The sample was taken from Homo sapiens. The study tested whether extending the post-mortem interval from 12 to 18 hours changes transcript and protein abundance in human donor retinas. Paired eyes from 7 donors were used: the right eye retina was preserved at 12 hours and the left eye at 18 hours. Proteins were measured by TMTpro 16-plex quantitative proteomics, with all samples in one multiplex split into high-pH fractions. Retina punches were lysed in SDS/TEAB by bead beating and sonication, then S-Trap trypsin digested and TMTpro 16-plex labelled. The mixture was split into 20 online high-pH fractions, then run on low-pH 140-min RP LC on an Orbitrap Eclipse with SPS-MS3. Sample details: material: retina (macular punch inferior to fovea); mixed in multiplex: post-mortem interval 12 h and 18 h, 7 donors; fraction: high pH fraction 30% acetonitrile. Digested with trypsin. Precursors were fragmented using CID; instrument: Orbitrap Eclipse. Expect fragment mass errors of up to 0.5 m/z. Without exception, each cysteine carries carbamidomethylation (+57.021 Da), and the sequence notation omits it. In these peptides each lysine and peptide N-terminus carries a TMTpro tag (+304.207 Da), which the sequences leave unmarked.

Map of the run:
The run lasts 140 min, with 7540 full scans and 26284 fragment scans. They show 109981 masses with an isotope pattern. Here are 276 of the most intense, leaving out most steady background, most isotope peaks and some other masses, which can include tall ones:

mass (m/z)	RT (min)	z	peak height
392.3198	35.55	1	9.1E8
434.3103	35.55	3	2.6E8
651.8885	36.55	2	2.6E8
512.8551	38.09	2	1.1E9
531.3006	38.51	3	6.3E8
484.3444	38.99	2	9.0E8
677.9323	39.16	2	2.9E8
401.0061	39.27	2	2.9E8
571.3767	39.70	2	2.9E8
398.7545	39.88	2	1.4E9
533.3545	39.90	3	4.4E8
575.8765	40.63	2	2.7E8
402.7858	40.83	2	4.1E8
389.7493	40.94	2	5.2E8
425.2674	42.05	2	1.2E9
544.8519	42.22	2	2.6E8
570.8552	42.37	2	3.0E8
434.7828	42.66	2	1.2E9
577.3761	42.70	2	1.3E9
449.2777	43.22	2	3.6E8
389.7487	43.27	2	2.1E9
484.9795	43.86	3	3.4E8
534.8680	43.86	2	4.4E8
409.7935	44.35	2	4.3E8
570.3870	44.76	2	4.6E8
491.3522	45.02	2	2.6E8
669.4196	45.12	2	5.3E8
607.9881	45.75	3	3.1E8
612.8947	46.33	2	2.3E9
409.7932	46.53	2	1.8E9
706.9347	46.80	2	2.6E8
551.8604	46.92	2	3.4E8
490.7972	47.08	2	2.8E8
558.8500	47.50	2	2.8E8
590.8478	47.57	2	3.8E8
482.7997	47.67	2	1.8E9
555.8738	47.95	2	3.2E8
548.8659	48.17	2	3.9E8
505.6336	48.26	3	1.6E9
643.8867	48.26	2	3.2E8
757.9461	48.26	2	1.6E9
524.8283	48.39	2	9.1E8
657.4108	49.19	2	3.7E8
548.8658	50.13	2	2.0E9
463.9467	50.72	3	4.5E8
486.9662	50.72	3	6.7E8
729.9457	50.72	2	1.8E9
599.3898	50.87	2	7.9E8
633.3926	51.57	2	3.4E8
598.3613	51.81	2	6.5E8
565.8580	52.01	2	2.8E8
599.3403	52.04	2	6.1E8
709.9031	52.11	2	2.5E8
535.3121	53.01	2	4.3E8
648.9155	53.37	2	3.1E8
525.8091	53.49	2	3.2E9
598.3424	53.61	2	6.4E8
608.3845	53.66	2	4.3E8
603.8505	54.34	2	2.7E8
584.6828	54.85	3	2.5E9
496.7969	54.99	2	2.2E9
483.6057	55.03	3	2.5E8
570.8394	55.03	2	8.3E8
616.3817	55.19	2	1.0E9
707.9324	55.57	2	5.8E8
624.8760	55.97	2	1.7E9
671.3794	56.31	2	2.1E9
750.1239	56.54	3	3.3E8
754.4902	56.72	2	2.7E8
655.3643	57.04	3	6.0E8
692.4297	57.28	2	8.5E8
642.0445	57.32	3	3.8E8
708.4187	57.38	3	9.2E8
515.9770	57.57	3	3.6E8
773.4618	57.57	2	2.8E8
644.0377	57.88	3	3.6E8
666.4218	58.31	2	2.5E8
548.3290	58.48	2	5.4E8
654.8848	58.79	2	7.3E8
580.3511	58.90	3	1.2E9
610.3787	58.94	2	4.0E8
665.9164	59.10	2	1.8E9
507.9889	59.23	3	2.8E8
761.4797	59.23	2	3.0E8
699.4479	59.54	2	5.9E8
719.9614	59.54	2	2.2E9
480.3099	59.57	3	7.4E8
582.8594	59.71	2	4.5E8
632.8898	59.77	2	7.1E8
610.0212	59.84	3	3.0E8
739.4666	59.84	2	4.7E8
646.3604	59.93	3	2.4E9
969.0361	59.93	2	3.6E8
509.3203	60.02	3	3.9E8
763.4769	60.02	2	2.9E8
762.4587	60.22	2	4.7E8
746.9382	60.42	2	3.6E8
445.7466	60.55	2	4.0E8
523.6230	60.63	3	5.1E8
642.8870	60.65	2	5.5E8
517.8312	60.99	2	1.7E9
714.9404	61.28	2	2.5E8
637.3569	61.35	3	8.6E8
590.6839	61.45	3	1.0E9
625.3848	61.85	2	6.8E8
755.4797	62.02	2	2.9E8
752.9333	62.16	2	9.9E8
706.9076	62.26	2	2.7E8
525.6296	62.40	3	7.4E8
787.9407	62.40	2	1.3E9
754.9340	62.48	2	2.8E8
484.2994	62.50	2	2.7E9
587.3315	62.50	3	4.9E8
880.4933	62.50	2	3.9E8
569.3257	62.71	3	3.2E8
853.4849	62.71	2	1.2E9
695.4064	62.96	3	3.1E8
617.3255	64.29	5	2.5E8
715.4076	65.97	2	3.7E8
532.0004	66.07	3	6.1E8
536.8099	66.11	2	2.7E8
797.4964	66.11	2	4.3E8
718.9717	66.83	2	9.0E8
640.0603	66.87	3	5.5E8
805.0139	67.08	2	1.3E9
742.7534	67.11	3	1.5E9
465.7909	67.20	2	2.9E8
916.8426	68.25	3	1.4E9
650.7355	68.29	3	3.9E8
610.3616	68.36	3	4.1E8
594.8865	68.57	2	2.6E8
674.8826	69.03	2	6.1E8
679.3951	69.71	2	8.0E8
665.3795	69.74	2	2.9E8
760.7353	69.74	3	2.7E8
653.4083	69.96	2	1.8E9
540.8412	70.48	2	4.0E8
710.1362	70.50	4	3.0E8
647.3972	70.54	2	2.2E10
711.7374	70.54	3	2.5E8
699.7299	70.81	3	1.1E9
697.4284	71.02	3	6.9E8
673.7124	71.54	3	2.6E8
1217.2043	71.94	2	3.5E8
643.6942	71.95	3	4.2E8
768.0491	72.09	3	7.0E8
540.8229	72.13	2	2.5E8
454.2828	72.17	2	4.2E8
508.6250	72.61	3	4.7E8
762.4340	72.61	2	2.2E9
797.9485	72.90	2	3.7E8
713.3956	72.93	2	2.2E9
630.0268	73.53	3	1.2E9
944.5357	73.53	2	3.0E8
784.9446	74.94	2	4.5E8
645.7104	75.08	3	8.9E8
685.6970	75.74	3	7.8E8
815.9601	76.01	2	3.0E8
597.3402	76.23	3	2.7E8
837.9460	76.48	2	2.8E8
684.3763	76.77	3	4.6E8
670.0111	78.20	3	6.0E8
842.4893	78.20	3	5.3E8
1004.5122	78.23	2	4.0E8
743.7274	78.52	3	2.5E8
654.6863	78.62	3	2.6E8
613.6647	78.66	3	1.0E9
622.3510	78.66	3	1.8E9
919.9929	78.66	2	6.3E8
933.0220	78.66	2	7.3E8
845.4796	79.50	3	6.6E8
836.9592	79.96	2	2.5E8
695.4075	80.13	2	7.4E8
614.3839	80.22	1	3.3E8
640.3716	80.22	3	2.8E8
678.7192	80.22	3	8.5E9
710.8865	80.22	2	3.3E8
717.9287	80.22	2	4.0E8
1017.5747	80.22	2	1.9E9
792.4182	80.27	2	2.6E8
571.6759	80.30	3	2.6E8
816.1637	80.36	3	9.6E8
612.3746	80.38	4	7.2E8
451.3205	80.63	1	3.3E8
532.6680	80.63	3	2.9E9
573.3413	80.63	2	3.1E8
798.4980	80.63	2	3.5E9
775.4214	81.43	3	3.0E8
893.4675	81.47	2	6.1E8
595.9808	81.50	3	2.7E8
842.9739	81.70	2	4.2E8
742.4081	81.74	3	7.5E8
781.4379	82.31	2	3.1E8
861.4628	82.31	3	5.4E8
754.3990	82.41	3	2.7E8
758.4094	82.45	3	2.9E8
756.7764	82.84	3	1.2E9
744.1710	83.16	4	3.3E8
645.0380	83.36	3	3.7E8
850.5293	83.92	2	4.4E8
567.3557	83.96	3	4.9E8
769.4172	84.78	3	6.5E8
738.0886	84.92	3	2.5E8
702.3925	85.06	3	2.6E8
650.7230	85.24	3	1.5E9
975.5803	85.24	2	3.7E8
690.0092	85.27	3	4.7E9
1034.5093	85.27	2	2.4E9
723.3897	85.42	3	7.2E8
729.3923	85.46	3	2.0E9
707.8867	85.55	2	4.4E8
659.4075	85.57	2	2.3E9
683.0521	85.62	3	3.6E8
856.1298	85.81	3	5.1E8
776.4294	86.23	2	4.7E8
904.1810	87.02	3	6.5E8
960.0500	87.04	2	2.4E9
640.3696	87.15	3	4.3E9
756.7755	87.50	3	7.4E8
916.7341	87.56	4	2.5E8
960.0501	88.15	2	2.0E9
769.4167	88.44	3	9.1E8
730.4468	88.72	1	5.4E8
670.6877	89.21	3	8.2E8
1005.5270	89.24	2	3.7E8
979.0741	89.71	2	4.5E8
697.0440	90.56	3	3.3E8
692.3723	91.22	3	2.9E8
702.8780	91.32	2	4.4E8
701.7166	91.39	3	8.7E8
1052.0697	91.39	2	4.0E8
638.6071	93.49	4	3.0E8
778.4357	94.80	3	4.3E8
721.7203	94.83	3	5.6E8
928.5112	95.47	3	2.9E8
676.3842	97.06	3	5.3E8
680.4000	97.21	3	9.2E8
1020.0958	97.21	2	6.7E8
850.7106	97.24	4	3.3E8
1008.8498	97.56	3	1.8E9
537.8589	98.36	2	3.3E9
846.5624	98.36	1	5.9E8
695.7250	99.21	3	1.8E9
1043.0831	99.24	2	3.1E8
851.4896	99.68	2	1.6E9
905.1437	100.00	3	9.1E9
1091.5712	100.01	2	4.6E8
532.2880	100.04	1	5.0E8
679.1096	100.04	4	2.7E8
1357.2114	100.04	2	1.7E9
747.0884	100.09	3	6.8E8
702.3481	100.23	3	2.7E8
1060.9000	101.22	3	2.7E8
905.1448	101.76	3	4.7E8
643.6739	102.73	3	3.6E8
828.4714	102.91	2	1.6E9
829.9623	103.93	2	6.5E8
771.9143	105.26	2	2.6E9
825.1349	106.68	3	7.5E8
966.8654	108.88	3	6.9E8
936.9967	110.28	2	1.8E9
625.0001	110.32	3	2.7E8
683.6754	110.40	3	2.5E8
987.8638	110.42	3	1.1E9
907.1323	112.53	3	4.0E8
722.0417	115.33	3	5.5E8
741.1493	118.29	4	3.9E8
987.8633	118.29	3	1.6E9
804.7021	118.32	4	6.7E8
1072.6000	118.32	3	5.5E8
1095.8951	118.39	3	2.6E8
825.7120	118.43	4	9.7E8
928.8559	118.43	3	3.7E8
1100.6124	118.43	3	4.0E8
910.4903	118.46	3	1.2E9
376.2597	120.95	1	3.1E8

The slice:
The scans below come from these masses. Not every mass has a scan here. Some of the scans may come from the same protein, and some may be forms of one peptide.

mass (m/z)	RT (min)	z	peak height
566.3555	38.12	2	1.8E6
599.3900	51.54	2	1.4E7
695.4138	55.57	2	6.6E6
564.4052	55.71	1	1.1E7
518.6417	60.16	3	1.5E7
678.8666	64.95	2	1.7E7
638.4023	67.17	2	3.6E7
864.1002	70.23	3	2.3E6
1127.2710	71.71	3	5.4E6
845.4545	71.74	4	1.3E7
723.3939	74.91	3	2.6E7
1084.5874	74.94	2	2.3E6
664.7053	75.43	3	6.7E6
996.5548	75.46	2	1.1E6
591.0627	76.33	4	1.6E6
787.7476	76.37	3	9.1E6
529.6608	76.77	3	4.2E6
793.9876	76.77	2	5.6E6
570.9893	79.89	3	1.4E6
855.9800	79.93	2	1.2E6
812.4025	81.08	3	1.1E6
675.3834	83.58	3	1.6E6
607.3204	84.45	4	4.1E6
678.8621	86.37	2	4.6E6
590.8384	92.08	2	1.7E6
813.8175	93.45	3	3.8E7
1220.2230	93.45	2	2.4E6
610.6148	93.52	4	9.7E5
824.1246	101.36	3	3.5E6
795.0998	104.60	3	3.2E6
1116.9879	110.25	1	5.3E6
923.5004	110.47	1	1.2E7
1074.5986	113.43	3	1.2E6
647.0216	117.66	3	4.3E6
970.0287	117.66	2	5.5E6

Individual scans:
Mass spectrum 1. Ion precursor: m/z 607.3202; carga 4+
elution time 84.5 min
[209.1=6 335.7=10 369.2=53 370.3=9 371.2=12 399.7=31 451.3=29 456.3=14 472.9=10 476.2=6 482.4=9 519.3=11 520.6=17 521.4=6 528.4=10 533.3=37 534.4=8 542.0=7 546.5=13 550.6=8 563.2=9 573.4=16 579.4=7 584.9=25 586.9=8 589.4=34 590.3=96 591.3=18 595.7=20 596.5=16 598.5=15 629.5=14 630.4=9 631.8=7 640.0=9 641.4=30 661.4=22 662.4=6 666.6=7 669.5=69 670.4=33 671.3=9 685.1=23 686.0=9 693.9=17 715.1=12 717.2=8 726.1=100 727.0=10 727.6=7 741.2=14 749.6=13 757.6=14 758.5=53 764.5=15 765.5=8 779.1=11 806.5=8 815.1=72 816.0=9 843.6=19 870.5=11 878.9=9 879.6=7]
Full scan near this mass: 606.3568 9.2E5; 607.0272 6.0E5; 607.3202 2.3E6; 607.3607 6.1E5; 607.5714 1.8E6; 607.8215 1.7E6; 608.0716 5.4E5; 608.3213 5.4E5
Sequence: GLDAHLEQIFQEAHGMVAR
Assignment confidence: 99%
Labelled peaks: [(590.3, "b(3)"), (815.1, "y(14)++"), (758.5, "y(13)++"), (533.3, "y(5)"), (589.4, "y(15)+++"), (399.7, "b(5)++"), (641.4, "b(9)++"), (584.9, "b(8)++"), (661.4, "b(4)"), (843.6, "b(12)++"), (591.3, "b(3) M+1"), (693.9, "y(12)++"), (573.4, "y(10)++"), (456.3, "b(6)++"), (741.2, "y(7)"), (371.2, "y(7)++"), (715.1, "b(10)++"), (779.1, "b(11)++"), (870.5, "y(8)"), (335.7, "y(6)++"), (878.9, "b(13)++"), (534.4, "y(5) M+1"), (476.2, "y(4)"), (662.4, "b(4) M+1")]

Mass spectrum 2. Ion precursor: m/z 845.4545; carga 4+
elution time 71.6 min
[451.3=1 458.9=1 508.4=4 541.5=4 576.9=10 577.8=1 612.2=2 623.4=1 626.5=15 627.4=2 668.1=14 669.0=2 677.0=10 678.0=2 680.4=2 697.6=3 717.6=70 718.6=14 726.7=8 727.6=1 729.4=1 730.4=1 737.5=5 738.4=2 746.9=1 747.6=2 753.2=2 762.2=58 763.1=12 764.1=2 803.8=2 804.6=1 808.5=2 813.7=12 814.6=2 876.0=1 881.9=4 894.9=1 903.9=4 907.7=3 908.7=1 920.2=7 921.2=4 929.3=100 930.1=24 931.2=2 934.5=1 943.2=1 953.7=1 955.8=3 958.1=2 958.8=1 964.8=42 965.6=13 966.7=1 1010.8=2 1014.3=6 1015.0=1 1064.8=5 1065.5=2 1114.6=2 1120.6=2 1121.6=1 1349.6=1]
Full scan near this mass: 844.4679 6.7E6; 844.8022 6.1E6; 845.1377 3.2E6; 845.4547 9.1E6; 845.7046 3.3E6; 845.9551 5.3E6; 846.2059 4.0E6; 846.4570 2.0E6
Sequence: SSGPTSLFAVTVAPPGARQGQQQ[Deamidated]AGGDGK
Assignment confidence: 30%
Runners-up: SSGPTSLFAVTVAPPGARQGQQ[Deamidated]QAGGDGK (30%); SSGPTSLFAVTVAPPGARQ[Deamidated]GQQQAGGDGK (15%); SSGPTSLFAVTVAPPGAR[Deamidated]QGQQQAGGDGK (10%)
The doubt is over which residue is modified.
Labelled peaks (best match): [(929.3, "y(16)++"), (762.2, "b(13)++"), (964.8, "y(17)++"), (576.9, "b(9)++"), (726.7, "b(12)++"), (1014.3, "y(18)++"), (737.5, "y(5)"), (1064.8, "y(19)++"), (738.4, "y(5) M+1")]

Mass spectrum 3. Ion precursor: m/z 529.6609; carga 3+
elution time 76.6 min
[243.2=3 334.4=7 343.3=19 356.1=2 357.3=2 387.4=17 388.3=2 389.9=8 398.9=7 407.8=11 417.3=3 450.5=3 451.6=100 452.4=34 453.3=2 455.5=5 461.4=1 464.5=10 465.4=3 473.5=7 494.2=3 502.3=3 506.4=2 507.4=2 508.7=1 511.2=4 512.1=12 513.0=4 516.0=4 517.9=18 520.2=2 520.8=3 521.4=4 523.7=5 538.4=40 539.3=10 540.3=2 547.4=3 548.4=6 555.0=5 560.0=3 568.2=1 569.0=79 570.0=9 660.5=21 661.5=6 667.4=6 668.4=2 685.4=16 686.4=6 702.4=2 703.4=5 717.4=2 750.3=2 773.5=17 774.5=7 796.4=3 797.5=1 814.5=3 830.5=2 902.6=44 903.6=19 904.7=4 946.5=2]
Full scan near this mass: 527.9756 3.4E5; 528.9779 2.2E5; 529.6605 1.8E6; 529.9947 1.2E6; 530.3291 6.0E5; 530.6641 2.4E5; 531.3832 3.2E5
Sequence: ELIIEFSK
Assignment confidence: 99%
Labelled peaks: [(451.6, "b(5)++ or y(1)"), (569.0, "b(7)++"), (902.6, "b(5)"), (538.4, "y(2)"), (660.5, "b(3)"), (903.6, "b(5) M+1"), (343.3, "y(3)++"), (773.5, "b(4)"), (387.4, "b(4)++"), (685.4, "y(3)"), (407.8, "y(4)++"), (539.3, "y(2) M+1"), (464.5, "y(5)++"), (774.5, "b(4) M+1"), (661.5, "b(3) M+1"), (667.4, "y(3)-H2O"), (686.4, "y(3) M+1"), (520.8, "y(6)++"), (814.5, "y(4)"), (547.4, "b(2)")]

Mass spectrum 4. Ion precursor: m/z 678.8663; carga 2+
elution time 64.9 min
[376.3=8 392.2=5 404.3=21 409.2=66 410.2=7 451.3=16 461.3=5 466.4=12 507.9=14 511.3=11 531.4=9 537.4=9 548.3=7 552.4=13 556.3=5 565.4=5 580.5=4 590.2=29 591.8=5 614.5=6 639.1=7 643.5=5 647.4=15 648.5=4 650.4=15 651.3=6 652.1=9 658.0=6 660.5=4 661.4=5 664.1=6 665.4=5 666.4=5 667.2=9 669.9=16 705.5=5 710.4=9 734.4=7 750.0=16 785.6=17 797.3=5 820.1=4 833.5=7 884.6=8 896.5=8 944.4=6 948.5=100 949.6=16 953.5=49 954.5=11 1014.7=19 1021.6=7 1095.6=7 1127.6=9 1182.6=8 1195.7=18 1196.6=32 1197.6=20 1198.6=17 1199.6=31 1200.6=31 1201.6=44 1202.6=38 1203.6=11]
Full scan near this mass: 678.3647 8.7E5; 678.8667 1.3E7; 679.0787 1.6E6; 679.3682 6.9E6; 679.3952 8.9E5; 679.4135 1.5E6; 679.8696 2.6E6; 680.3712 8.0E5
Sequence: VGWSVDFSR
Assignment confidence: 99%
Labelled peaks: [(948.5, "b(6)"), (409.2, "y(3)"), (953.5, "y(8)"), (404.3, "b(1)"), (669.9, "prec-H2O++"), (949.6, "b(6) M+1"), (647.4, "b(3)"), (954.5, "y(8) M+1"), (710.4, "y(6)"), (1182.6, "b(8)"), (376.3, "a(1)"), (896.5, "y(7)"), (410.2, "y(3) M+1"), (734.4, "b(4)"), (1095.6, "b(7)"), (833.5, "b(5)"), (461.3, "b(2)"), (392.2, "y(3)-NH3"), (648.5, "b(3) M+1")]

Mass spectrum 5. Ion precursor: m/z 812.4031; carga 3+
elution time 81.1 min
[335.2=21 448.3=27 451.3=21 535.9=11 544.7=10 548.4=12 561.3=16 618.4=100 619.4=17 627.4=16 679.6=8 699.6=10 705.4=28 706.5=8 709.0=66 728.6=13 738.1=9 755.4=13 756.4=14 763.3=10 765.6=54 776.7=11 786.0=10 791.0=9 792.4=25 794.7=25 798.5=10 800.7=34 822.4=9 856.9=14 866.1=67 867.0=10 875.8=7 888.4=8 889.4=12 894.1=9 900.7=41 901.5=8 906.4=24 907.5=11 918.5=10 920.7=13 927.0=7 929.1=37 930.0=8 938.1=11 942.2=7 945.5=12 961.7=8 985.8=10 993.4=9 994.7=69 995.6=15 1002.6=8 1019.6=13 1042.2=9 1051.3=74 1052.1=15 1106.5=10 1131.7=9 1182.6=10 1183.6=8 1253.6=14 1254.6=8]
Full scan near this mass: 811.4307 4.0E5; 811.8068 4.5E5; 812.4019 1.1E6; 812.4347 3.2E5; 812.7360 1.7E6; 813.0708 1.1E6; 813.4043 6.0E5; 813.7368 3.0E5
Sequence: TYDAYSTFYLNSSGLICR
Assignment confidence: 99%
Labelled peaks: [(618.4, "y(5)"), (1051.3, "b(16)++"), (994.7, "b(15)++"), (866.1, "b(12)++"), (709.0, "b(9)++"), (765.6, "b(10)++"), (900.7, "b(13)-H2O++"), (929.1, "b(14)-H2O++"), (705.4, "y(6)"), (448.3, "y(3)"), (792.4, "y(7)"), (906.4, "y(8)"), (335.2, "y(2)"), (619.4, "y(5) M+1"), (561.3, "y(4)"), (856.9, "b(12)-H2O++"), (756.4, "b(10)-H2O++"), (1253.6, "b(8)"), (1019.6, "y(9)"), (755.4, "b(4)"), (889.4, "y(8)-NH3"), (907.5, "y(8) M+1"), (938.1, "b(14)++"), (1182.6, "y(10)"), (1106.5, "b(7)"), (918.5, "b(5)"), (822.4, "b(11)++"), (1042.2, "b(16)-H2O++"), (1183.6, "y(10) M+1"), (1254.6, "b(8) M+1"), (706.5, "y(6) M+1"), (888.4, "y(8)-H2O")]

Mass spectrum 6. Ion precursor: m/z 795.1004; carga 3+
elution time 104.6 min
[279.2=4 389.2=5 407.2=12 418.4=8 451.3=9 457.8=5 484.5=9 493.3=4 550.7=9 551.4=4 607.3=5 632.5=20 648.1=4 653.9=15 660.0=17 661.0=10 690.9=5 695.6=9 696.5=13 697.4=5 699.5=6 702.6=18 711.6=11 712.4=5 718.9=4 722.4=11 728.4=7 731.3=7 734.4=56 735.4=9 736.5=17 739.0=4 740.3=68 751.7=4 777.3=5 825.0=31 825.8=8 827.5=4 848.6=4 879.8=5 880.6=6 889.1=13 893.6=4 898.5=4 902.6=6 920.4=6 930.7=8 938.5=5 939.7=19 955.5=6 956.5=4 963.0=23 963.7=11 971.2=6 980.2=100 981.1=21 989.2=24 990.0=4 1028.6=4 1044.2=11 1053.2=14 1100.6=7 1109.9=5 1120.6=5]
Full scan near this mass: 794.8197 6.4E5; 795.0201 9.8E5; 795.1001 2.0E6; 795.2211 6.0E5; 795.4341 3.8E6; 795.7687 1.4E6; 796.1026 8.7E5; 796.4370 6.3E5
Sequence: LPLAQSADYGTNLQTVQLF
Assignment confidence: 90%
Labelled peaks: [(980.2, "b(16)-H2O++"), (825.0, "b(13)++"), (989.2, "b(16)++"), (632.5, "b(9)++"), (939.7, "b(15)++"), (702.6, "b(11)-H2O++"), (1053.2, "b(17)++"), (889.1, "b(14)++"), (407.2, "y(3)"), (1044.2, "b(17)-H2O++"), (711.6, "b(11)++"), (418.4, "b(1)"), (930.7, "b(15)-H2O++"), (1100.6, "b(8)"), (699.5, "b(4)"), (1120.6, "y(10)"), (607.3, "y(5)"), (389.2, "y(3)-H2O"), (279.2, "y(2)"), (827.5, "b(5)"), (848.6, "y(7)")]

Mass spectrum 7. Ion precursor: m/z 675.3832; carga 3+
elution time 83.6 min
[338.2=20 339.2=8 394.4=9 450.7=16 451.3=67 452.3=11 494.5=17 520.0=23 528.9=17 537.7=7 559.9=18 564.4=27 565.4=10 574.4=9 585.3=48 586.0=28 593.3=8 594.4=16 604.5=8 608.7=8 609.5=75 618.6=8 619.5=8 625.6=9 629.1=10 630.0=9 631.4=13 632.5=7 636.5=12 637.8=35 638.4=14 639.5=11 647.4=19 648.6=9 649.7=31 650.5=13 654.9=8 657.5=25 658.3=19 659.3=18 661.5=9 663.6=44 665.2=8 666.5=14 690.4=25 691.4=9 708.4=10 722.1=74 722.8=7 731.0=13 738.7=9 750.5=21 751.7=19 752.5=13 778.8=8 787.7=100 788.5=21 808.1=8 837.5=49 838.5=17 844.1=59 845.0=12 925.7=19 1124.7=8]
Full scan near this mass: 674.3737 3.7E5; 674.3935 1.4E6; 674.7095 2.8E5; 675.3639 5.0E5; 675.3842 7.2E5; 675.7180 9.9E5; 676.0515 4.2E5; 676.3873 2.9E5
Sequence: EQQPLSSLSSVLLYR
Assignment confidence: 99%
Labelled peaks: [(787.7, "b(12)++"), (722.1, "b(11)-H2O++"), (451.3, "y(3)"), (844.1, "b(13)++"), (837.5, "y(7)"), (663.6, "y(5)"), (637.8, "b(9)++"), (564.4, "y(4)"), (690.4, "b(3)"), (750.5, "y(6)"), (338.2, "y(2)"), (925.7, "b(14)++"), (838.5, "y(7) M+1"), (528.9, "b(7)-H2O++"), (594.4, "b(8)++"), (731.0, "b(11)++"), (452.3, "y(3) M+1"), (565.4, "y(4) M+1"), (629.1, "b(9)-H2O++"), (691.4, "b(3) M+1"), (619.5, "y(11)++"), (1124.7, "y(10)")]

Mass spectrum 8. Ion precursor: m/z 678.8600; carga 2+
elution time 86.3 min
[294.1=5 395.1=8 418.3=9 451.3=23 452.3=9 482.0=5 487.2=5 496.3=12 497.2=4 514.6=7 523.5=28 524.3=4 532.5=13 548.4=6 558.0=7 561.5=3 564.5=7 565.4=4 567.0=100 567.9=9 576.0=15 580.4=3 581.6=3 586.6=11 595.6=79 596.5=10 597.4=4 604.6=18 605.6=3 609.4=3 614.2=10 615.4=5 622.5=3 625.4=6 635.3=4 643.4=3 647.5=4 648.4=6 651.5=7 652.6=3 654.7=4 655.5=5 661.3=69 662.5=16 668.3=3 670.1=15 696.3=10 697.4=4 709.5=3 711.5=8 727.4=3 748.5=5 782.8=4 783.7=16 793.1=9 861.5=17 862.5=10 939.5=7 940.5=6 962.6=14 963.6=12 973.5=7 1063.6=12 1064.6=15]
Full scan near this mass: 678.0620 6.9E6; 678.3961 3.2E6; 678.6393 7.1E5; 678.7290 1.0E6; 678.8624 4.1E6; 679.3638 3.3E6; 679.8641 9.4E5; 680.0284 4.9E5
Sequence: IGWSLTTSGM
Assignment confidence: 99%
Labelled peaks: [(661.3, "b(3)"), (861.5, "b(5)"), (662.5, "b(3) M+1"), (670.1, "prec-H2O++"), (962.6, "b(6)"), (496.3, "y(5)"), (1063.6, "b(7)"), (862.5, "b(5) M+1"), (696.3, "y(7)"), (418.3, "b(1)"), (395.1, "y(4)"), (939.5, "y(9)"), (294.1, "y(3)"), (748.5, "b(4)"), (697.4, "y(7) M+1"), (497.2, "y(5) M+1"), (609.4, "y(6)"), (643.4, "b(3)-H2O")]

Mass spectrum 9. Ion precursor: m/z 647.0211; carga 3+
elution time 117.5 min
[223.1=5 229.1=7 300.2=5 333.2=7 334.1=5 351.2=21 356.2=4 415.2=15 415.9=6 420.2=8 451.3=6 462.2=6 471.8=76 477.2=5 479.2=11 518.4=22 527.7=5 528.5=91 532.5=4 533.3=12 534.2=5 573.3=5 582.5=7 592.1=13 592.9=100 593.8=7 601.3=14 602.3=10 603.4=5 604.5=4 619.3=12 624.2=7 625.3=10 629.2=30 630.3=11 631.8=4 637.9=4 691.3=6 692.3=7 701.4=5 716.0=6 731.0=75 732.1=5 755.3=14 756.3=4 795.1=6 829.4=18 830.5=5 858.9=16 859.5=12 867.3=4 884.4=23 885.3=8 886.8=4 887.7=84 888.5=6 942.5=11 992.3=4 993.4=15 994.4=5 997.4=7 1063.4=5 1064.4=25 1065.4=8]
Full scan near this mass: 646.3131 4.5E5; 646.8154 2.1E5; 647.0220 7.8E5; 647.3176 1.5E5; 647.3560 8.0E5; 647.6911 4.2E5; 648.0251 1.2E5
Sequence: DLPAQLLELYQQGF
Assignment confidence: 90%
Labelled peaks: [(592.9, "b(8)++"), (528.5, "b(7)++"), (887.7, "b(13)++"), (471.8, "b(6)++"), (731.0, "b(10)++"), (884.4, "y(7)"), (351.2, "y(3)"), (829.4, "b(5)"), (858.9, "b(12)++"), (415.2, "b(5)++"), (755.3, "y(6)"), (533.3, "b(2)"), (479.2, "y(4)"), (942.5, "b(6)"), (625.3, "y(5)-NH3"), (420.2, "b(1)"), (885.3, "y(7) M+1"), (997.4, "y(8)"), (624.2, "y(5)-H2O"), (462.2, "y(4)-NH3"), (795.1, "b(11)++"), (534.2, "b(2) M+1"), (830.5, "b(5) M+1"), (701.4, "b(4)"), (223.1, "y(2)"), (867.3, "y(7)-NH3"), (756.3, "y(6) M+1")]

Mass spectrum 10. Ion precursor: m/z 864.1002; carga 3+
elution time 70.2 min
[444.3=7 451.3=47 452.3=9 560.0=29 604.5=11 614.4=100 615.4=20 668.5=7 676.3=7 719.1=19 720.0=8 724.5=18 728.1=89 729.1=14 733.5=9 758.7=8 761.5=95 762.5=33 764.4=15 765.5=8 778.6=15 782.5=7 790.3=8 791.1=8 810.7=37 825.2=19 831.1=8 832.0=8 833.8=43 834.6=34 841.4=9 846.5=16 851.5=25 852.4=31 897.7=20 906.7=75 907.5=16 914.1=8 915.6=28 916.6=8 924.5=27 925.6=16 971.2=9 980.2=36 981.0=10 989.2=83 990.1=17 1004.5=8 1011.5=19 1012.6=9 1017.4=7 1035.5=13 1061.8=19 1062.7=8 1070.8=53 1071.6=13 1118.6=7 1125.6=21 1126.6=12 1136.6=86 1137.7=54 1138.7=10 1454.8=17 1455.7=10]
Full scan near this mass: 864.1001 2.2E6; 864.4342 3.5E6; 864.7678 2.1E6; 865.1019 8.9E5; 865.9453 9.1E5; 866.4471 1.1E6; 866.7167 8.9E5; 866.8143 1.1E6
Sequence: GLECSPSTPTMNSYFYK
Assignment confidence: 99%
Labelled peaks: [(614.4, "y(2)"), (761.5, "y(3)"), (728.1, "y(9)++"), (1136.6, "b(8)"), (989.2, "b(15)++"), (906.7, "b(14)-H2O++ or y(4)-H2O"), (1137.7, "b(8) M+1"), (1070.8, "b(16)++"), (451.3, "y(1)"), (833.8, "b(13)++"), (980.2, "b(15)-H2O++"), (762.5, "y(3) M+1"), (560.0, "b(8)-H2O++"), (915.6, "b(14)++"), (924.5, "y(4)"), (851.5, "b(5)"), (1125.6, "y(6)"), (615.4, "y(2) M+1"), (1011.5, "y(5)"), (825.2, "b(13)-H2O++"), (724.5, "b(11)-H2O++"), (1454.8, "y(9)"), (925.6, "y(4) M+1"), (778.6, "y(10)++"), (764.4, "b(4)"), (1035.5, "b(7)"), (1126.6, "y(6) M+1"), (604.5, "b(3)"), (1455.7, "y(9) M+1"), (452.3, "y(1) M+1"), (1012.6, "y(5) M+1"), (733.5, "b(11)++"), (765.5, "b(4) M+1"), (790.3, "b(12)++"), (914.1, "y(13)++"), (1118.6, "b(8)-H2O"), (1017.4, "b(7)-H2O")]

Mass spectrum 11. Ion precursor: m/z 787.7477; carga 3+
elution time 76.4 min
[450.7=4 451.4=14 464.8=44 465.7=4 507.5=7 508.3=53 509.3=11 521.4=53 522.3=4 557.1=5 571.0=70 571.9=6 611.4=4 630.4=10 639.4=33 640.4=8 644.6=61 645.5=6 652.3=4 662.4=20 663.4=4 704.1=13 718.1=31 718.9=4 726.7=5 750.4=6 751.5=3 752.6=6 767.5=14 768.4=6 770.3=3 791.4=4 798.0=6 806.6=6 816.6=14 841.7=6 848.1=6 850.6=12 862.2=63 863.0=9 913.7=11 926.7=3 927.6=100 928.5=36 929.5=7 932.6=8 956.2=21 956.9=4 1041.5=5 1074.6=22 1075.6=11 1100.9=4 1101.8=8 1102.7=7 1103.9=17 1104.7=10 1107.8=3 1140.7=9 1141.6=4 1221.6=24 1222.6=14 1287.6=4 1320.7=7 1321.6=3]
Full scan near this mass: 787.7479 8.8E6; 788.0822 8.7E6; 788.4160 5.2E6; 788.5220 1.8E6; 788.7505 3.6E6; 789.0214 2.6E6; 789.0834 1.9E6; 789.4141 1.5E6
Sequence: LEDEHLVFFCQMGK
Assignment confidence: 99%
Labelled peaks: [(927.6, "b(12)++ or y(5)"), (571.0, "b(7)++"), (862.2, "b(11)++"), (644.6, "b(8)++"), (508.3, "y(2)"), (521.4, "b(6)++"), (464.8, "b(5)++"), (639.4, "y(3)"), (718.1, "b(9)++"), (1221.6, "y(7)"), (1074.6, "y(6)"), (956.2, "b(13)++"), (662.4, "b(3)"), (451.4, "y(1)"), (1222.6, "y(7) M+1"), (767.5, "y(4)"), (850.6, "y(11)++"), (509.3, "y(2) M+1"), (1075.6, "y(6) M+1"), (1140.7, "b(7)"), (640.4, "y(3) M+1"), (1320.7, "y(8)"), (798.0, "b(10)++"), (750.4, "y(4)-NH3"), (768.4, "y(4) M+1"), (1041.5, "b(6)"), (663.4, "b(3) M+1"), (1287.6, "b(8)"), (1141.6, "b(7) M+1"), (791.4, "b(4)"), (611.4, "y(7)++"), (1321.6, "y(8) M+1"), (751.5, "y(4)-NH3 M+1")]

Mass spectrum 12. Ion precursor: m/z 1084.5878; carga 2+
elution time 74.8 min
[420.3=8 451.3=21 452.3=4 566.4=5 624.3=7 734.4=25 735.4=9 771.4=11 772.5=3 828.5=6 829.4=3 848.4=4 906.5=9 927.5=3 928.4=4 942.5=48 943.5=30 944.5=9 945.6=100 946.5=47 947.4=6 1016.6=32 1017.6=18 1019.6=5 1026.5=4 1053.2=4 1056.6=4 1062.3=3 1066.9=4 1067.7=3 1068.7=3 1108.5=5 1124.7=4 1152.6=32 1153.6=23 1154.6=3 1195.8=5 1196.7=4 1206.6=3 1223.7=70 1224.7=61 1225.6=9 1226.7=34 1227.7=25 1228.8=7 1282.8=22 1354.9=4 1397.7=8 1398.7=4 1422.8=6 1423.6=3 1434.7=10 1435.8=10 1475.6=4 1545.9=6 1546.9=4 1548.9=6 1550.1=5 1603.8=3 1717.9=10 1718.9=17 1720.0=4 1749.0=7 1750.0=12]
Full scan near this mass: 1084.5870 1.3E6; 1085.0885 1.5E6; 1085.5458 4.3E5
Sequence: DGFFGNPLAPNPADK
Assignment confidence: 99%
Labelled peaks: [(945.6, "y(6)"), (1223.7, "b(9)"), (1224.7, "b(9) M+1"), (942.5, "b(6)"), (946.5, "y(6) M+1"), (1226.7, "y(9)"), (1152.6, "b(8)"), (1016.6, "y(7)"), (943.5, "b(6) M+1"), (734.4, "y(4)"), (1227.7, "y(9) M+1"), (1153.6, "b(8) M+1"), (451.3, "y(1)"), (1017.6, "y(7) M+1"), (771.4, "b(4)"), (1435.8, "b(11) M+1"), (1434.7, "b(11)"), (1717.9, "b(14)"), (735.4, "y(4) M+1"), (1397.7, "y(11)"), (420.3, "b(1)"), (624.3, "b(3)"), (1749.0, "y(14)"), (828.5, "b(5)"), (566.4, "y(2)"), (1398.7, "y(11) M+1"), (452.3, "y(1) M+1"), (848.4, "y(5)"), (1124.7, "a(8)"), (927.5, "y(6)-H2O"), (1206.6, "b(9)-NH3"), (772.5, "b(4) M+1"), (829.4, "b(5) M+1")]

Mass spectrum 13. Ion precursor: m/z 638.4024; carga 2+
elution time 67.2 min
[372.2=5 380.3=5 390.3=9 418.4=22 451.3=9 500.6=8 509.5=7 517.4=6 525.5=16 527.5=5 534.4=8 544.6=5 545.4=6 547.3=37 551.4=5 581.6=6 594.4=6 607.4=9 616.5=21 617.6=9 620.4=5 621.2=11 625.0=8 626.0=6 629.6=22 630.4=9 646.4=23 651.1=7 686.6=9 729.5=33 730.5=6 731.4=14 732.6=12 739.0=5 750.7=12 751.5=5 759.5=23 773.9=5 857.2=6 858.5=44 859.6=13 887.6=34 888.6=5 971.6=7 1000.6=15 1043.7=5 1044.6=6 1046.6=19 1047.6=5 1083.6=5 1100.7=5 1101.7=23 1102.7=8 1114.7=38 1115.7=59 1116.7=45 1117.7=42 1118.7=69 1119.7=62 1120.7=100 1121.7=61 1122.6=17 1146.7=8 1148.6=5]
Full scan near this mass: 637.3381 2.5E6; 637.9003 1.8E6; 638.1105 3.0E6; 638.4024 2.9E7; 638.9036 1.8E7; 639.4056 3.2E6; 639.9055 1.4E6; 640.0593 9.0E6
Sequence: LEVLQLTR
Assignment confidence: 99%
Labelled peaks: [(858.5, "y(7)"), (547.3, "b(2)"), (887.6, "b(5)"), (729.5, "y(6)"), (759.5, "b(4)"), (646.4, "b(3)"), (1101.7, "b(7)"), (418.4, "b(1)"), (629.6, "prec-H2O++"), (1000.6, "b(6)"), (859.6, "y(7) M+1"), (630.4, "y(5)"), (390.3, "a(1)"), (1102.7, "b(7) M+1"), (517.4, "y(4)"), (730.5, "y(6) M+1"), (888.6, "b(5) M+1"), (1083.6, "b(7)-H2O"), (372.2, "y(3)-NH3")]

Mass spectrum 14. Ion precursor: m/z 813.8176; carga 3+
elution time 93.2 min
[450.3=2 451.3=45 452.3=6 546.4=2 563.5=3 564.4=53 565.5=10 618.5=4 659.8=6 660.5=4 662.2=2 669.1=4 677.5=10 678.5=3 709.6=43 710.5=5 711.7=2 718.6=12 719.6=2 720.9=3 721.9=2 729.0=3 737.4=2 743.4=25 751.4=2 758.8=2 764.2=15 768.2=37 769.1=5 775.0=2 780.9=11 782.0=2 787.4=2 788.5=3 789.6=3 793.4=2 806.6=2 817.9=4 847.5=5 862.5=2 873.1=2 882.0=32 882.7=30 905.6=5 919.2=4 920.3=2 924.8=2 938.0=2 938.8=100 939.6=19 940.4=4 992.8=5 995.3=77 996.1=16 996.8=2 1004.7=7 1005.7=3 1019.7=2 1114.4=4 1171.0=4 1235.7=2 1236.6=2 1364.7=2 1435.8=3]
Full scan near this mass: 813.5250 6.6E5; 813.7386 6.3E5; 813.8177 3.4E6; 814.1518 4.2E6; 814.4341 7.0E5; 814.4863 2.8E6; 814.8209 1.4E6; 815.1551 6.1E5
Sequence: VDLTNPQYTVVVEIIK
Assignment confidence: 99%
Labelled peaks: [(938.8, "b(14)++"), (995.3, "b(15)++"), (564.4, "y(2)"), (451.3, "y(1)"), (709.6, "b(10)-H2O++"), (768.2, "b(11)++"), (882.0, "b(13)++"), (718.6, "b(10)++"), (565.5, "y(2) M+1"), (677.5, "y(3)"), (1004.7, "y(6)"), (452.3, "y(1) M+1"), (847.5, "b(5)"), (905.6, "y(5)"), (618.5, "b(8)++"), (669.1, "b(9)++"), (1435.8, "b(10)"), (678.5, "y(3) M+1"), (1005.7, "y(6) M+1"), (546.4, "y(2)-H2O"), (806.6, "y(4)"), (1235.7, "b(8)")]

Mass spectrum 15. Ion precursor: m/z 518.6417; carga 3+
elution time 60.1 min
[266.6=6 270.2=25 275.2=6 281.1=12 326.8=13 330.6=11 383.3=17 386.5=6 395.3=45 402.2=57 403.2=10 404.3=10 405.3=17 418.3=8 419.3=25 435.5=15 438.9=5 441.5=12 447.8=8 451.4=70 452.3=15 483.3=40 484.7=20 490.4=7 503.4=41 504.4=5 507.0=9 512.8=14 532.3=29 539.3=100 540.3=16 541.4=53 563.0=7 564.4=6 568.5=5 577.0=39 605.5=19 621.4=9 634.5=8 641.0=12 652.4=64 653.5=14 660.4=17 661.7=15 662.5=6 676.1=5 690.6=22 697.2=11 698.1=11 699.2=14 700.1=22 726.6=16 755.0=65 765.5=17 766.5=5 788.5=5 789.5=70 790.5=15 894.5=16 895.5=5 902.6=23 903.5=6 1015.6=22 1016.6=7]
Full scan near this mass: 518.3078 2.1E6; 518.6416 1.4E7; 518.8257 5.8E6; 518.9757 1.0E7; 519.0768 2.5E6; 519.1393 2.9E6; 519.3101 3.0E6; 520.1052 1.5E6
Sequence: NLQEILHGAVR
Assignment confidence: 99%
Labelled peaks: [(539.3, "y(5)"), (789.5, "b(4)"), (652.4, "y(6)"), (402.2, "y(4)"), (395.3, "b(4)++"), (577.0, "b(7)++"), (532.3, "b(2)"), (419.3, "b(1)"), (270.2, "y(5)++"), (902.6, "b(5)"), (1015.6, "b(6)"), (690.6, "b(10)++"), (605.5, "b(8)++"), (765.5, "y(7)"), (660.4, "b(3)"), (383.3, "y(7)++"), (894.5, "y(8)"), (540.3, "y(5) M+1"), (790.5, "b(4) M+1"), (512.8, "prec-H2O+++"), (653.5, "y(6) M+1"), (326.8, "y(6)++"), (641.0, "b(9)++"), (403.2, "y(4) M+1"), (447.8, "y(8)++"), (1016.6, "b(6) M+1"), (903.5, "b(5) M+1"), (766.5, "y(7) M+1"), (895.5, "y(8) M+1"), (438.9, "y(8)-H2O++")]

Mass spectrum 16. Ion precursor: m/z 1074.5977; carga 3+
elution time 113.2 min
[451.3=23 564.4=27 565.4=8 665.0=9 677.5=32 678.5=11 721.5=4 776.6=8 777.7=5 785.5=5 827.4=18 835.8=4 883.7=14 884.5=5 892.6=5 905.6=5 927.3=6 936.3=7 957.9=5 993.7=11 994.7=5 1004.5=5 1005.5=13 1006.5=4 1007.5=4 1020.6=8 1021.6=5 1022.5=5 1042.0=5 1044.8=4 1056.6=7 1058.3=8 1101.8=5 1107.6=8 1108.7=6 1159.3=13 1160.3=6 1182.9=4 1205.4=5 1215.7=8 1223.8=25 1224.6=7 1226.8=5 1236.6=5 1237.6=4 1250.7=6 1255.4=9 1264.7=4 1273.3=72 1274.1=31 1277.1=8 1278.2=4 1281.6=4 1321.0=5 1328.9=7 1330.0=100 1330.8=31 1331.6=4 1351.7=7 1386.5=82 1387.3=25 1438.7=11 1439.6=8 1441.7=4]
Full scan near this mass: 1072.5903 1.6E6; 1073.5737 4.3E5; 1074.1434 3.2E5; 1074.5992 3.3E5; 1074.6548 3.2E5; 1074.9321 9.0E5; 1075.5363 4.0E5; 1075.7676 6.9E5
Sequence: HTDSLFPILLQTLSDESDEVILK
Assignment confidence: 99%
Labelled peaks: [(1330.0, "b(21)++"), (1386.5, "b(22)++"), (1273.3, "b(20)++"), (677.5, "y(3)"), (564.4, "y(2)"), (1223.8, "b(19)++"), (451.3, "y(1)"), (883.7, "b(13)-H2O++"), (1005.5, "b(6)"), (1159.3, "b(18)++"), (1438.7, "y(10)"), (678.5, "y(3) M+1"), (993.7, "b(15)++"), (665.0, "b(9)++"), (1107.6, "y(7)"), (1439.6, "y(10) M+1"), (565.4, "y(2) M+1"), (1058.3, "b(16)++"), (1020.6, "y(6)"), (1215.7, "b(8)"), (1351.7, "y(9)"), (1108.7, "y(7) M+1"), (1021.6, "y(6) M+1"), (905.6, "y(5)"), (1236.6, "y(8)"), (785.5, "b(11)++"), (892.6, "b(13)++"), (1101.8, "b(17)++"), (721.5, "b(10)++"), (1006.5, "b(6) M+1"), (1237.6, "y(8) M+1"), (1441.7, "b(10)")]

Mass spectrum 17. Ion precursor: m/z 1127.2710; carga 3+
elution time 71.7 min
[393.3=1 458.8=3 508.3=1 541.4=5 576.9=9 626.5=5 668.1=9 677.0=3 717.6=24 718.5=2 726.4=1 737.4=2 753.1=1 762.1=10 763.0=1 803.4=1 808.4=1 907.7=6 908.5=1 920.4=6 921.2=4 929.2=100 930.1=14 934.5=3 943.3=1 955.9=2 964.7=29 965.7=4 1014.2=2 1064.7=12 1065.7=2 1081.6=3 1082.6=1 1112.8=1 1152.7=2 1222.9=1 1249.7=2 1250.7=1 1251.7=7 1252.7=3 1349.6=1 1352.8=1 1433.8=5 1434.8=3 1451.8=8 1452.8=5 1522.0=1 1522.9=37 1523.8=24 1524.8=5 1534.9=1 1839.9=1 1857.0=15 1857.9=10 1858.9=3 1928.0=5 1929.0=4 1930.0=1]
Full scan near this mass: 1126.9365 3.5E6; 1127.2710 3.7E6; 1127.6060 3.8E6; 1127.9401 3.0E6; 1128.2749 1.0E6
Sequence: SSGPTSLFAVTVAPPGARQGQQQ[Deamidated]AGGDGK selected as M+1
Assignment confidence: 40%
Runners-up: SSGPTSLFAVTVAPPGARQGQQ[Deamidated]QAGGDGK selected as M+1 (25%); SSGPTSLFAVTVAPPGARQ[Deamidated]GQQQAGGDGK selected as M+1 (20%); SSGPTSLFAVTVAPPGARQGQ[Deamidated]QQAGGDGK selected as M+1 (5%)
Labelled peaks (best match): [(929.2, "y(16)++"), (1522.9, "b(13)"), (964.7, "y(17)++"), (1523.8, "b(13) M+1"), (1857.0, "y(16)"), (1064.7, "y(19)++"), (762.1, "b(13)++"), (1857.9, "y(16) M+1"), (668.1, "b(11)-H2O++ or b(18)+++"), (576.9, "b(9)++"), (1451.8, "b(12)"), (1251.7, "b(10)"), (1928.0, "y(17)"), (1452.8, "b(12) M+1"), (541.4, "b(8)++"), (1433.8, "b(12)-H2O"), (1929.0, "y(17) M+1"), (934.5, "b(7)"), (1252.7, "b(10) M+1"), (1081.6, "b(8)"), (1434.8, "b(12)-H2O M+1"), (1014.2, "y(18)++"), (737.4, "y(5)"), (1152.7, "b(9)"), (1352.8, "b(11)"), (1082.6, "b(8) M+1")]

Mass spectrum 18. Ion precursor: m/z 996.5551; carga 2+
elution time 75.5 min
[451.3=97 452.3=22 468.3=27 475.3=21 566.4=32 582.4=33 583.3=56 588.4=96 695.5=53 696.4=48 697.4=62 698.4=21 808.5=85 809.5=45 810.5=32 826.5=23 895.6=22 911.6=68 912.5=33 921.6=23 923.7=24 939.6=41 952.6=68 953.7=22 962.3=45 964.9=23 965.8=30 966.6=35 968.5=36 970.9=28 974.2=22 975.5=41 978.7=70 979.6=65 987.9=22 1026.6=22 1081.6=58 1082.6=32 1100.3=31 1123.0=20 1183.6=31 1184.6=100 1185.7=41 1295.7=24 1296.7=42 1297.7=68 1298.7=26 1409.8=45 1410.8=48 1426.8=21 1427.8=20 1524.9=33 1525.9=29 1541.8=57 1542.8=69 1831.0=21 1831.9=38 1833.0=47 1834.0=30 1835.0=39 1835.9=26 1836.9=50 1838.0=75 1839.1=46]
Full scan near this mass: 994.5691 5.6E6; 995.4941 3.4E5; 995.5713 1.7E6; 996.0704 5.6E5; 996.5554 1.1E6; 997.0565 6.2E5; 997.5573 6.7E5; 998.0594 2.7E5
Sequence: YNILGTN[Deamidated]TIMDK
Assignment confidence: 99%
Labelled peaks: [(1184.6, "y(8)"), (451.3, "y(1)"), (808.5, "b(4)"), (1297.7, "y(9)"), (911.6, "y(5)"), (697.4, "y(3)"), (1081.6, "b(7)"), (1541.8, "b(11)"), (695.5, "b(3)"), (1410.8, "y(10)"), (809.5, "b(4) M+1"), (1185.7, "y(8) M+1"), (966.6, "b(6)"), (1524.9, "y(11)"), (582.4, "b(2)"), (912.5, "y(5) M+1"), (1082.6, "b(7) M+1"), (566.4, "y(2)"), (810.5, "y(4)"), (1525.9, "y(11) M+1"), (468.3, "b(1)"), (1298.7, "y(9) M+1"), (1295.7, "b(9)"), (452.3, "y(1) M+1"), (1026.6, "y(6)"), (698.4, "y(3) M+1"), (1426.8, "b(10)"), (1427.8, "b(10) M+1")]

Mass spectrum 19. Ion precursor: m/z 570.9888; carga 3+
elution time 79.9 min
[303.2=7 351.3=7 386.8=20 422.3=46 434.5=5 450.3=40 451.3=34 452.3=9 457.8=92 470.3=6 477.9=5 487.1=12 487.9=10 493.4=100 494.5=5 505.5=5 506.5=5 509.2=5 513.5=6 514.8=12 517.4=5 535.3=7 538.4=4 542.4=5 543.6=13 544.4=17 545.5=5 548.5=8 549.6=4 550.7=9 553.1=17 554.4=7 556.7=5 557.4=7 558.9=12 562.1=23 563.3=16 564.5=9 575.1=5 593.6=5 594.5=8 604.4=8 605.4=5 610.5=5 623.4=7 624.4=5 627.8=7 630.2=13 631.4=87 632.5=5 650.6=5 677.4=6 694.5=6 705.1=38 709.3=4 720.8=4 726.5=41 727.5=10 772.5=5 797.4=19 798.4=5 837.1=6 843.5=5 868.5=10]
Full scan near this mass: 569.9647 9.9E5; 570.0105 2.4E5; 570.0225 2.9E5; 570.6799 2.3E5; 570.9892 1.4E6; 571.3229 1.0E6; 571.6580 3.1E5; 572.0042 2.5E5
Sequence: ALDPAAAAYLFQR
Assignment confidence: 99%
Labelled peaks: [(493.4, "b(8)++"), (457.8, "b(7)++"), (631.4, "b(10)++"), (422.3, "b(6)++"), (726.5, "y(5)"), (450.3, "y(3)"), (705.1, "b(11)++"), (386.8, "b(5)++"), (797.4, "y(6)"), (563.3, "y(4)"), (727.5, "y(5) M+1"), (868.5, "y(7)"), (604.4, "b(3)"), (303.2, "y(2)"), (470.3, "y(8)++"), (772.5, "b(5)"), (843.5, "b(6)"), (798.4, "y(6) M+1")]

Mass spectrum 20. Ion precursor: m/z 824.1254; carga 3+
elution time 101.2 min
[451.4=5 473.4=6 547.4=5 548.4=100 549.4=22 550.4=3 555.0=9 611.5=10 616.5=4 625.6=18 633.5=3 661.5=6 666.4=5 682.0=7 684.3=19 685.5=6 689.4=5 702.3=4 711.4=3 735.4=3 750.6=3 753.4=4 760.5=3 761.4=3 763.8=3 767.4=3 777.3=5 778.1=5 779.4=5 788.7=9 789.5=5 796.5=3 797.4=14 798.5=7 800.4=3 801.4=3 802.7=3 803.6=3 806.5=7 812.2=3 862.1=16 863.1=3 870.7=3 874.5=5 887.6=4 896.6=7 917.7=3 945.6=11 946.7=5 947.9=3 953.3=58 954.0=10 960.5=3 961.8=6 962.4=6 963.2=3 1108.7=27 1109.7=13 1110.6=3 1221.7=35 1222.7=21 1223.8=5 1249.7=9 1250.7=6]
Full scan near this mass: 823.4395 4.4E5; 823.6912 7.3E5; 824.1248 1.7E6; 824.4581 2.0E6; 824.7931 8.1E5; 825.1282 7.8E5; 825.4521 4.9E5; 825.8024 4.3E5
Sequence: LDDLLAYLPSDDSSLPK
Assignment confidence: 99%
Labelled peaks: [(548.4, "y(2)"), (953.3, "b(15)-H2O++"), (1221.7, "b(8)"), (1108.7, "b(7)"), (549.4, "y(2) M+1"), (1222.7, "b(8) M+1"), (625.6, "y(9)++"), (862.1, "b(13)++"), (1109.7, "b(7) M+1"), (945.6, "b(6)"), (611.5, "b(8)++"), (555.0, "b(7)++"), (1249.7, "y(9)"), (682.0, "y(10)++"), (1250.7, "y(9) M+1"), (661.5, "y(3)"), (451.4, "y(1)"), (874.5, "b(5)"), (946.7, "b(6) M+1")]

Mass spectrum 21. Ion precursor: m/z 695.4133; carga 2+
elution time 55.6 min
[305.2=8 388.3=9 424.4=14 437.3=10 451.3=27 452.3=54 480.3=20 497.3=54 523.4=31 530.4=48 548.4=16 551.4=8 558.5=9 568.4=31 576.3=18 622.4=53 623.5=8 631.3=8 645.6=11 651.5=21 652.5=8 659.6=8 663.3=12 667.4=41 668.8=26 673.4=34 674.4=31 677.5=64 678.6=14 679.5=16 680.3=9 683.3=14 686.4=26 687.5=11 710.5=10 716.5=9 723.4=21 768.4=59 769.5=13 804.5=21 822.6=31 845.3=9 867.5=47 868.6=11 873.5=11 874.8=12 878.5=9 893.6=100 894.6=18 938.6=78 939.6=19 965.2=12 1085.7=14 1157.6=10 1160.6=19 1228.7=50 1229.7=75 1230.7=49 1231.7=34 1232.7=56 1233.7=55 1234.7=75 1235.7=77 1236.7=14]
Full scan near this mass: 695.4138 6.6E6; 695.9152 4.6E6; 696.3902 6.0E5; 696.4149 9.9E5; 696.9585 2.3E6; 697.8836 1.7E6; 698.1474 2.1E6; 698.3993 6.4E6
Sequence: FAVTVAPPGAR
Assignment confidence: 99%
Labelled peaks: [(893.6, "b(6)"), (938.6, "y(10)"), (768.4, "y(8)"), (452.3, "b(1)"), (497.3, "y(5)"), (622.4, "b(3)"), (867.5, "y(9)"), (667.4, "y(7)"), (822.6, "b(5)"), (523.4, "b(2)"), (568.4, "y(6)"), (686.4, "prec-H2O++"), (723.4, "b(4)"), (804.5, "b(5)-H2O"), (480.3, "y(5)-NH3"), (939.6, "y(10) M+1"), (894.6, "b(6) M+1"), (424.4, "a(1)"), (769.5, "y(8) M+1"), (868.6, "y(9) M+1"), (623.5, "b(3) M+1")]

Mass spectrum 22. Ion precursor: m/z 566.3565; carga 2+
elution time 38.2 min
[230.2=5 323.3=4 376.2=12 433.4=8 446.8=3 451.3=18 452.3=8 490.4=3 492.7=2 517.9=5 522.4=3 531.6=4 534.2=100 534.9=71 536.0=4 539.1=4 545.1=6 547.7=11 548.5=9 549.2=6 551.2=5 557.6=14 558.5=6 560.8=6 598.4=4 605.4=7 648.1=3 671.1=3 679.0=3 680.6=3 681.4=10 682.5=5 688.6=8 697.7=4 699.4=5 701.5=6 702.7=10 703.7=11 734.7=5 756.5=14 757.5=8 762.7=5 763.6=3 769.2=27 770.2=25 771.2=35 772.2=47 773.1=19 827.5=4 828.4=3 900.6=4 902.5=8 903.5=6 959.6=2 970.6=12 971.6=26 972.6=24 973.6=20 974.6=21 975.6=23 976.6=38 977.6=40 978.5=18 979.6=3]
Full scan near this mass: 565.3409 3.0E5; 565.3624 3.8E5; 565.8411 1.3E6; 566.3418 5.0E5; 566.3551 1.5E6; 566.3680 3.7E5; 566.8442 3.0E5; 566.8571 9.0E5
Sequence: not identified

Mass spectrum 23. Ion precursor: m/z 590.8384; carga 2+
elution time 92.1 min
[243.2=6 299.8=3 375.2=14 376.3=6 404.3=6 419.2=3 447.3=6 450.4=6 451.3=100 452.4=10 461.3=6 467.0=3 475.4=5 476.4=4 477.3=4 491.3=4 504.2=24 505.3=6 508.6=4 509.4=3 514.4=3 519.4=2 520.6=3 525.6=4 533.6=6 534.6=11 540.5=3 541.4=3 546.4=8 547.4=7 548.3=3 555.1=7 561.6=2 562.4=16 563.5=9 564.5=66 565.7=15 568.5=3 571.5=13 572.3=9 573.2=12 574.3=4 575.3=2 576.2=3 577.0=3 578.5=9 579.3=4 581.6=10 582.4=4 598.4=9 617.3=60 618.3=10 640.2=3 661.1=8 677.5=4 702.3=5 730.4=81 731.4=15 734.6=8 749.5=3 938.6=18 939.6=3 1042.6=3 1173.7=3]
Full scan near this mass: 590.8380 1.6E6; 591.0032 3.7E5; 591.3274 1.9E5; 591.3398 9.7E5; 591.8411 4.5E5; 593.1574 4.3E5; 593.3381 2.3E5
Sequence: AQILEM[Oxidation]R
Assignment confidence: 40%
Runners-up: AQLLEM[Oxidation]R (40%)
The I/L forms fit the peaks equally well.
Labelled peaks (best match): [(451.3, "y(3)"), (730.4, "b(4)"), (564.5, "y(4)"), (617.3, "b(3)"), (504.2, "b(2)"), (731.4, "b(4) M+1"), (581.6, "prec-H2O++"), (452.4, "y(3) M+1"), (618.3, "b(3) M+1"), (505.3, "b(2) M+1")]

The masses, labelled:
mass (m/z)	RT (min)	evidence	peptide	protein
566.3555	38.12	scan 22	unknown	-
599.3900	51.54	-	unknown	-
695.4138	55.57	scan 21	FAVTVAPPGAR	HNRNPU
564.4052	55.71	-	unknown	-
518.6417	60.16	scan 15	NLQEILHGAVR	EGFR
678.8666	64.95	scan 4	VGWSVDFSR	HNRNPUL2
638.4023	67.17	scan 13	LEVLQLTR	C6orf136
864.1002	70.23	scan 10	GLECSPSTPTMNSYFYK	VAC14
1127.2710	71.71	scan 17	SSGPTSLFAVTVAPPGARQGQQQ[Deamidated]AGGDGK selected as M+1 (uncertain)	a variant or close relative of HNRNPU
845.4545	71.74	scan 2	SSGPTSLFAVTVAPPGARQGQQQ[Deamidated]AGGDGK (site uncertain)	a variant or close relative of HNRNPU
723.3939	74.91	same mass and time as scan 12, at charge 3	DGFFGNPLAPNPADK	LAMC1
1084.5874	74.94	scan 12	DGFFGNPLAPNPADK	LAMC1
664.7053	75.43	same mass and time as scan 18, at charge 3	YNILGTN[Deamidated]TIMDK	HNRNPU
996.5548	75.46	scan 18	YNILGTN[Deamidated]TIMDK	HNRNPU
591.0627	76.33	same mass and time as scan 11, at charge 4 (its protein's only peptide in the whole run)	LEDEHLVFFCQMGK	TSTD1 (rests on one peptide)
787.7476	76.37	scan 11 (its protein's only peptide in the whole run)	LEDEHLVFFCQMGK	TSTD1 (rests on one peptide)
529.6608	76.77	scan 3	ELIIEFSK	EGFR
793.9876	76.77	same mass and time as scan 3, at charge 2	ELIIEFSK	EGFR
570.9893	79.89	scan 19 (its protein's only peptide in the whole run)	ALDPAAAAYLFQR	NCOR1 (rests on one peptide)
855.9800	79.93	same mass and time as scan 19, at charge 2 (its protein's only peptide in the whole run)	ALDPAAAAYLFQR	NCOR1 (rests on one peptide)
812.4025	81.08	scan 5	TYDAYSTFYLNSSGLICR	C6orf136
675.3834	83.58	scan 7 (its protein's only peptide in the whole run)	EQQPLSSLSSVLLYR	STK11IP (rests on one peptide)
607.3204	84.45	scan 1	GLDAHLEQIFQEAHGMVAR	SPTB
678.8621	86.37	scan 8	IGWSLTTSGM	HNRNPU
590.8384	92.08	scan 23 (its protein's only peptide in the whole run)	AQILEM[Oxidation]R (only a guess)	SERPINB12 (or a close relative), if the peptide is right (rests on one peptide)
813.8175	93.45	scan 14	VDLTNPQYTVVVEIIK	THUMPD1
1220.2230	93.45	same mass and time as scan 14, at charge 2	VDLTNPQYTVVVEIIK	THUMPD1
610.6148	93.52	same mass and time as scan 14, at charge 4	VDLTNPQYTVVVEIIK	THUMPD1
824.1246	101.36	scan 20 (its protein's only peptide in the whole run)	LDDLLAYLPSDDSSLPK	COG1 (rests on one peptide)
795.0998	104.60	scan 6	LPLAQSADYGTNLQTVQLF	SPTB
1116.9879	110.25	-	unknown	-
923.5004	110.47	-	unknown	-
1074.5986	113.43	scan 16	HTDSLFPILLQTLSDESDEVILK	VAC14
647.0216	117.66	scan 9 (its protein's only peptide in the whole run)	DLPAQLLELYQQGF	RFTN1 (rests on one peptide)
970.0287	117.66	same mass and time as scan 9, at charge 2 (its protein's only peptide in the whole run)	DLPAQLLELYQQGF	RFTN1 (rests on one peptide)

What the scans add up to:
- Scans 1 and 6: 2 peptides of Spectrin beta chain, erythrocytic (SPTB, P11277). These scans cover residues 688-706 and 1498-1516 of its 2137 residues.
- Scans 2, 8, 17, 18 and 21: 4 peptides of Heterogeneous nuclear ribonucleoprotein U (HNRNPU, Q00839) or of its close relatives.
- Scans 3 and 15: 2 peptides of Epidermal growth factor receptor (EGFR, P00533). These scans cover residues 139-149 and 963-970 of its 1210 residues.
- Scans 5 and 13: 2 peptides of Uncharacterized protein C6orf136 (C6orf136, Q5SQH8). These scans cover residues 213-220 and 256-273 of its 315 residues.
- Scans 10 and 16: 2 peptides of Protein VAC14 homolog (VAC14, Q08AM6). These scans cover residues 439-461 and 513-529 of its 782 residues.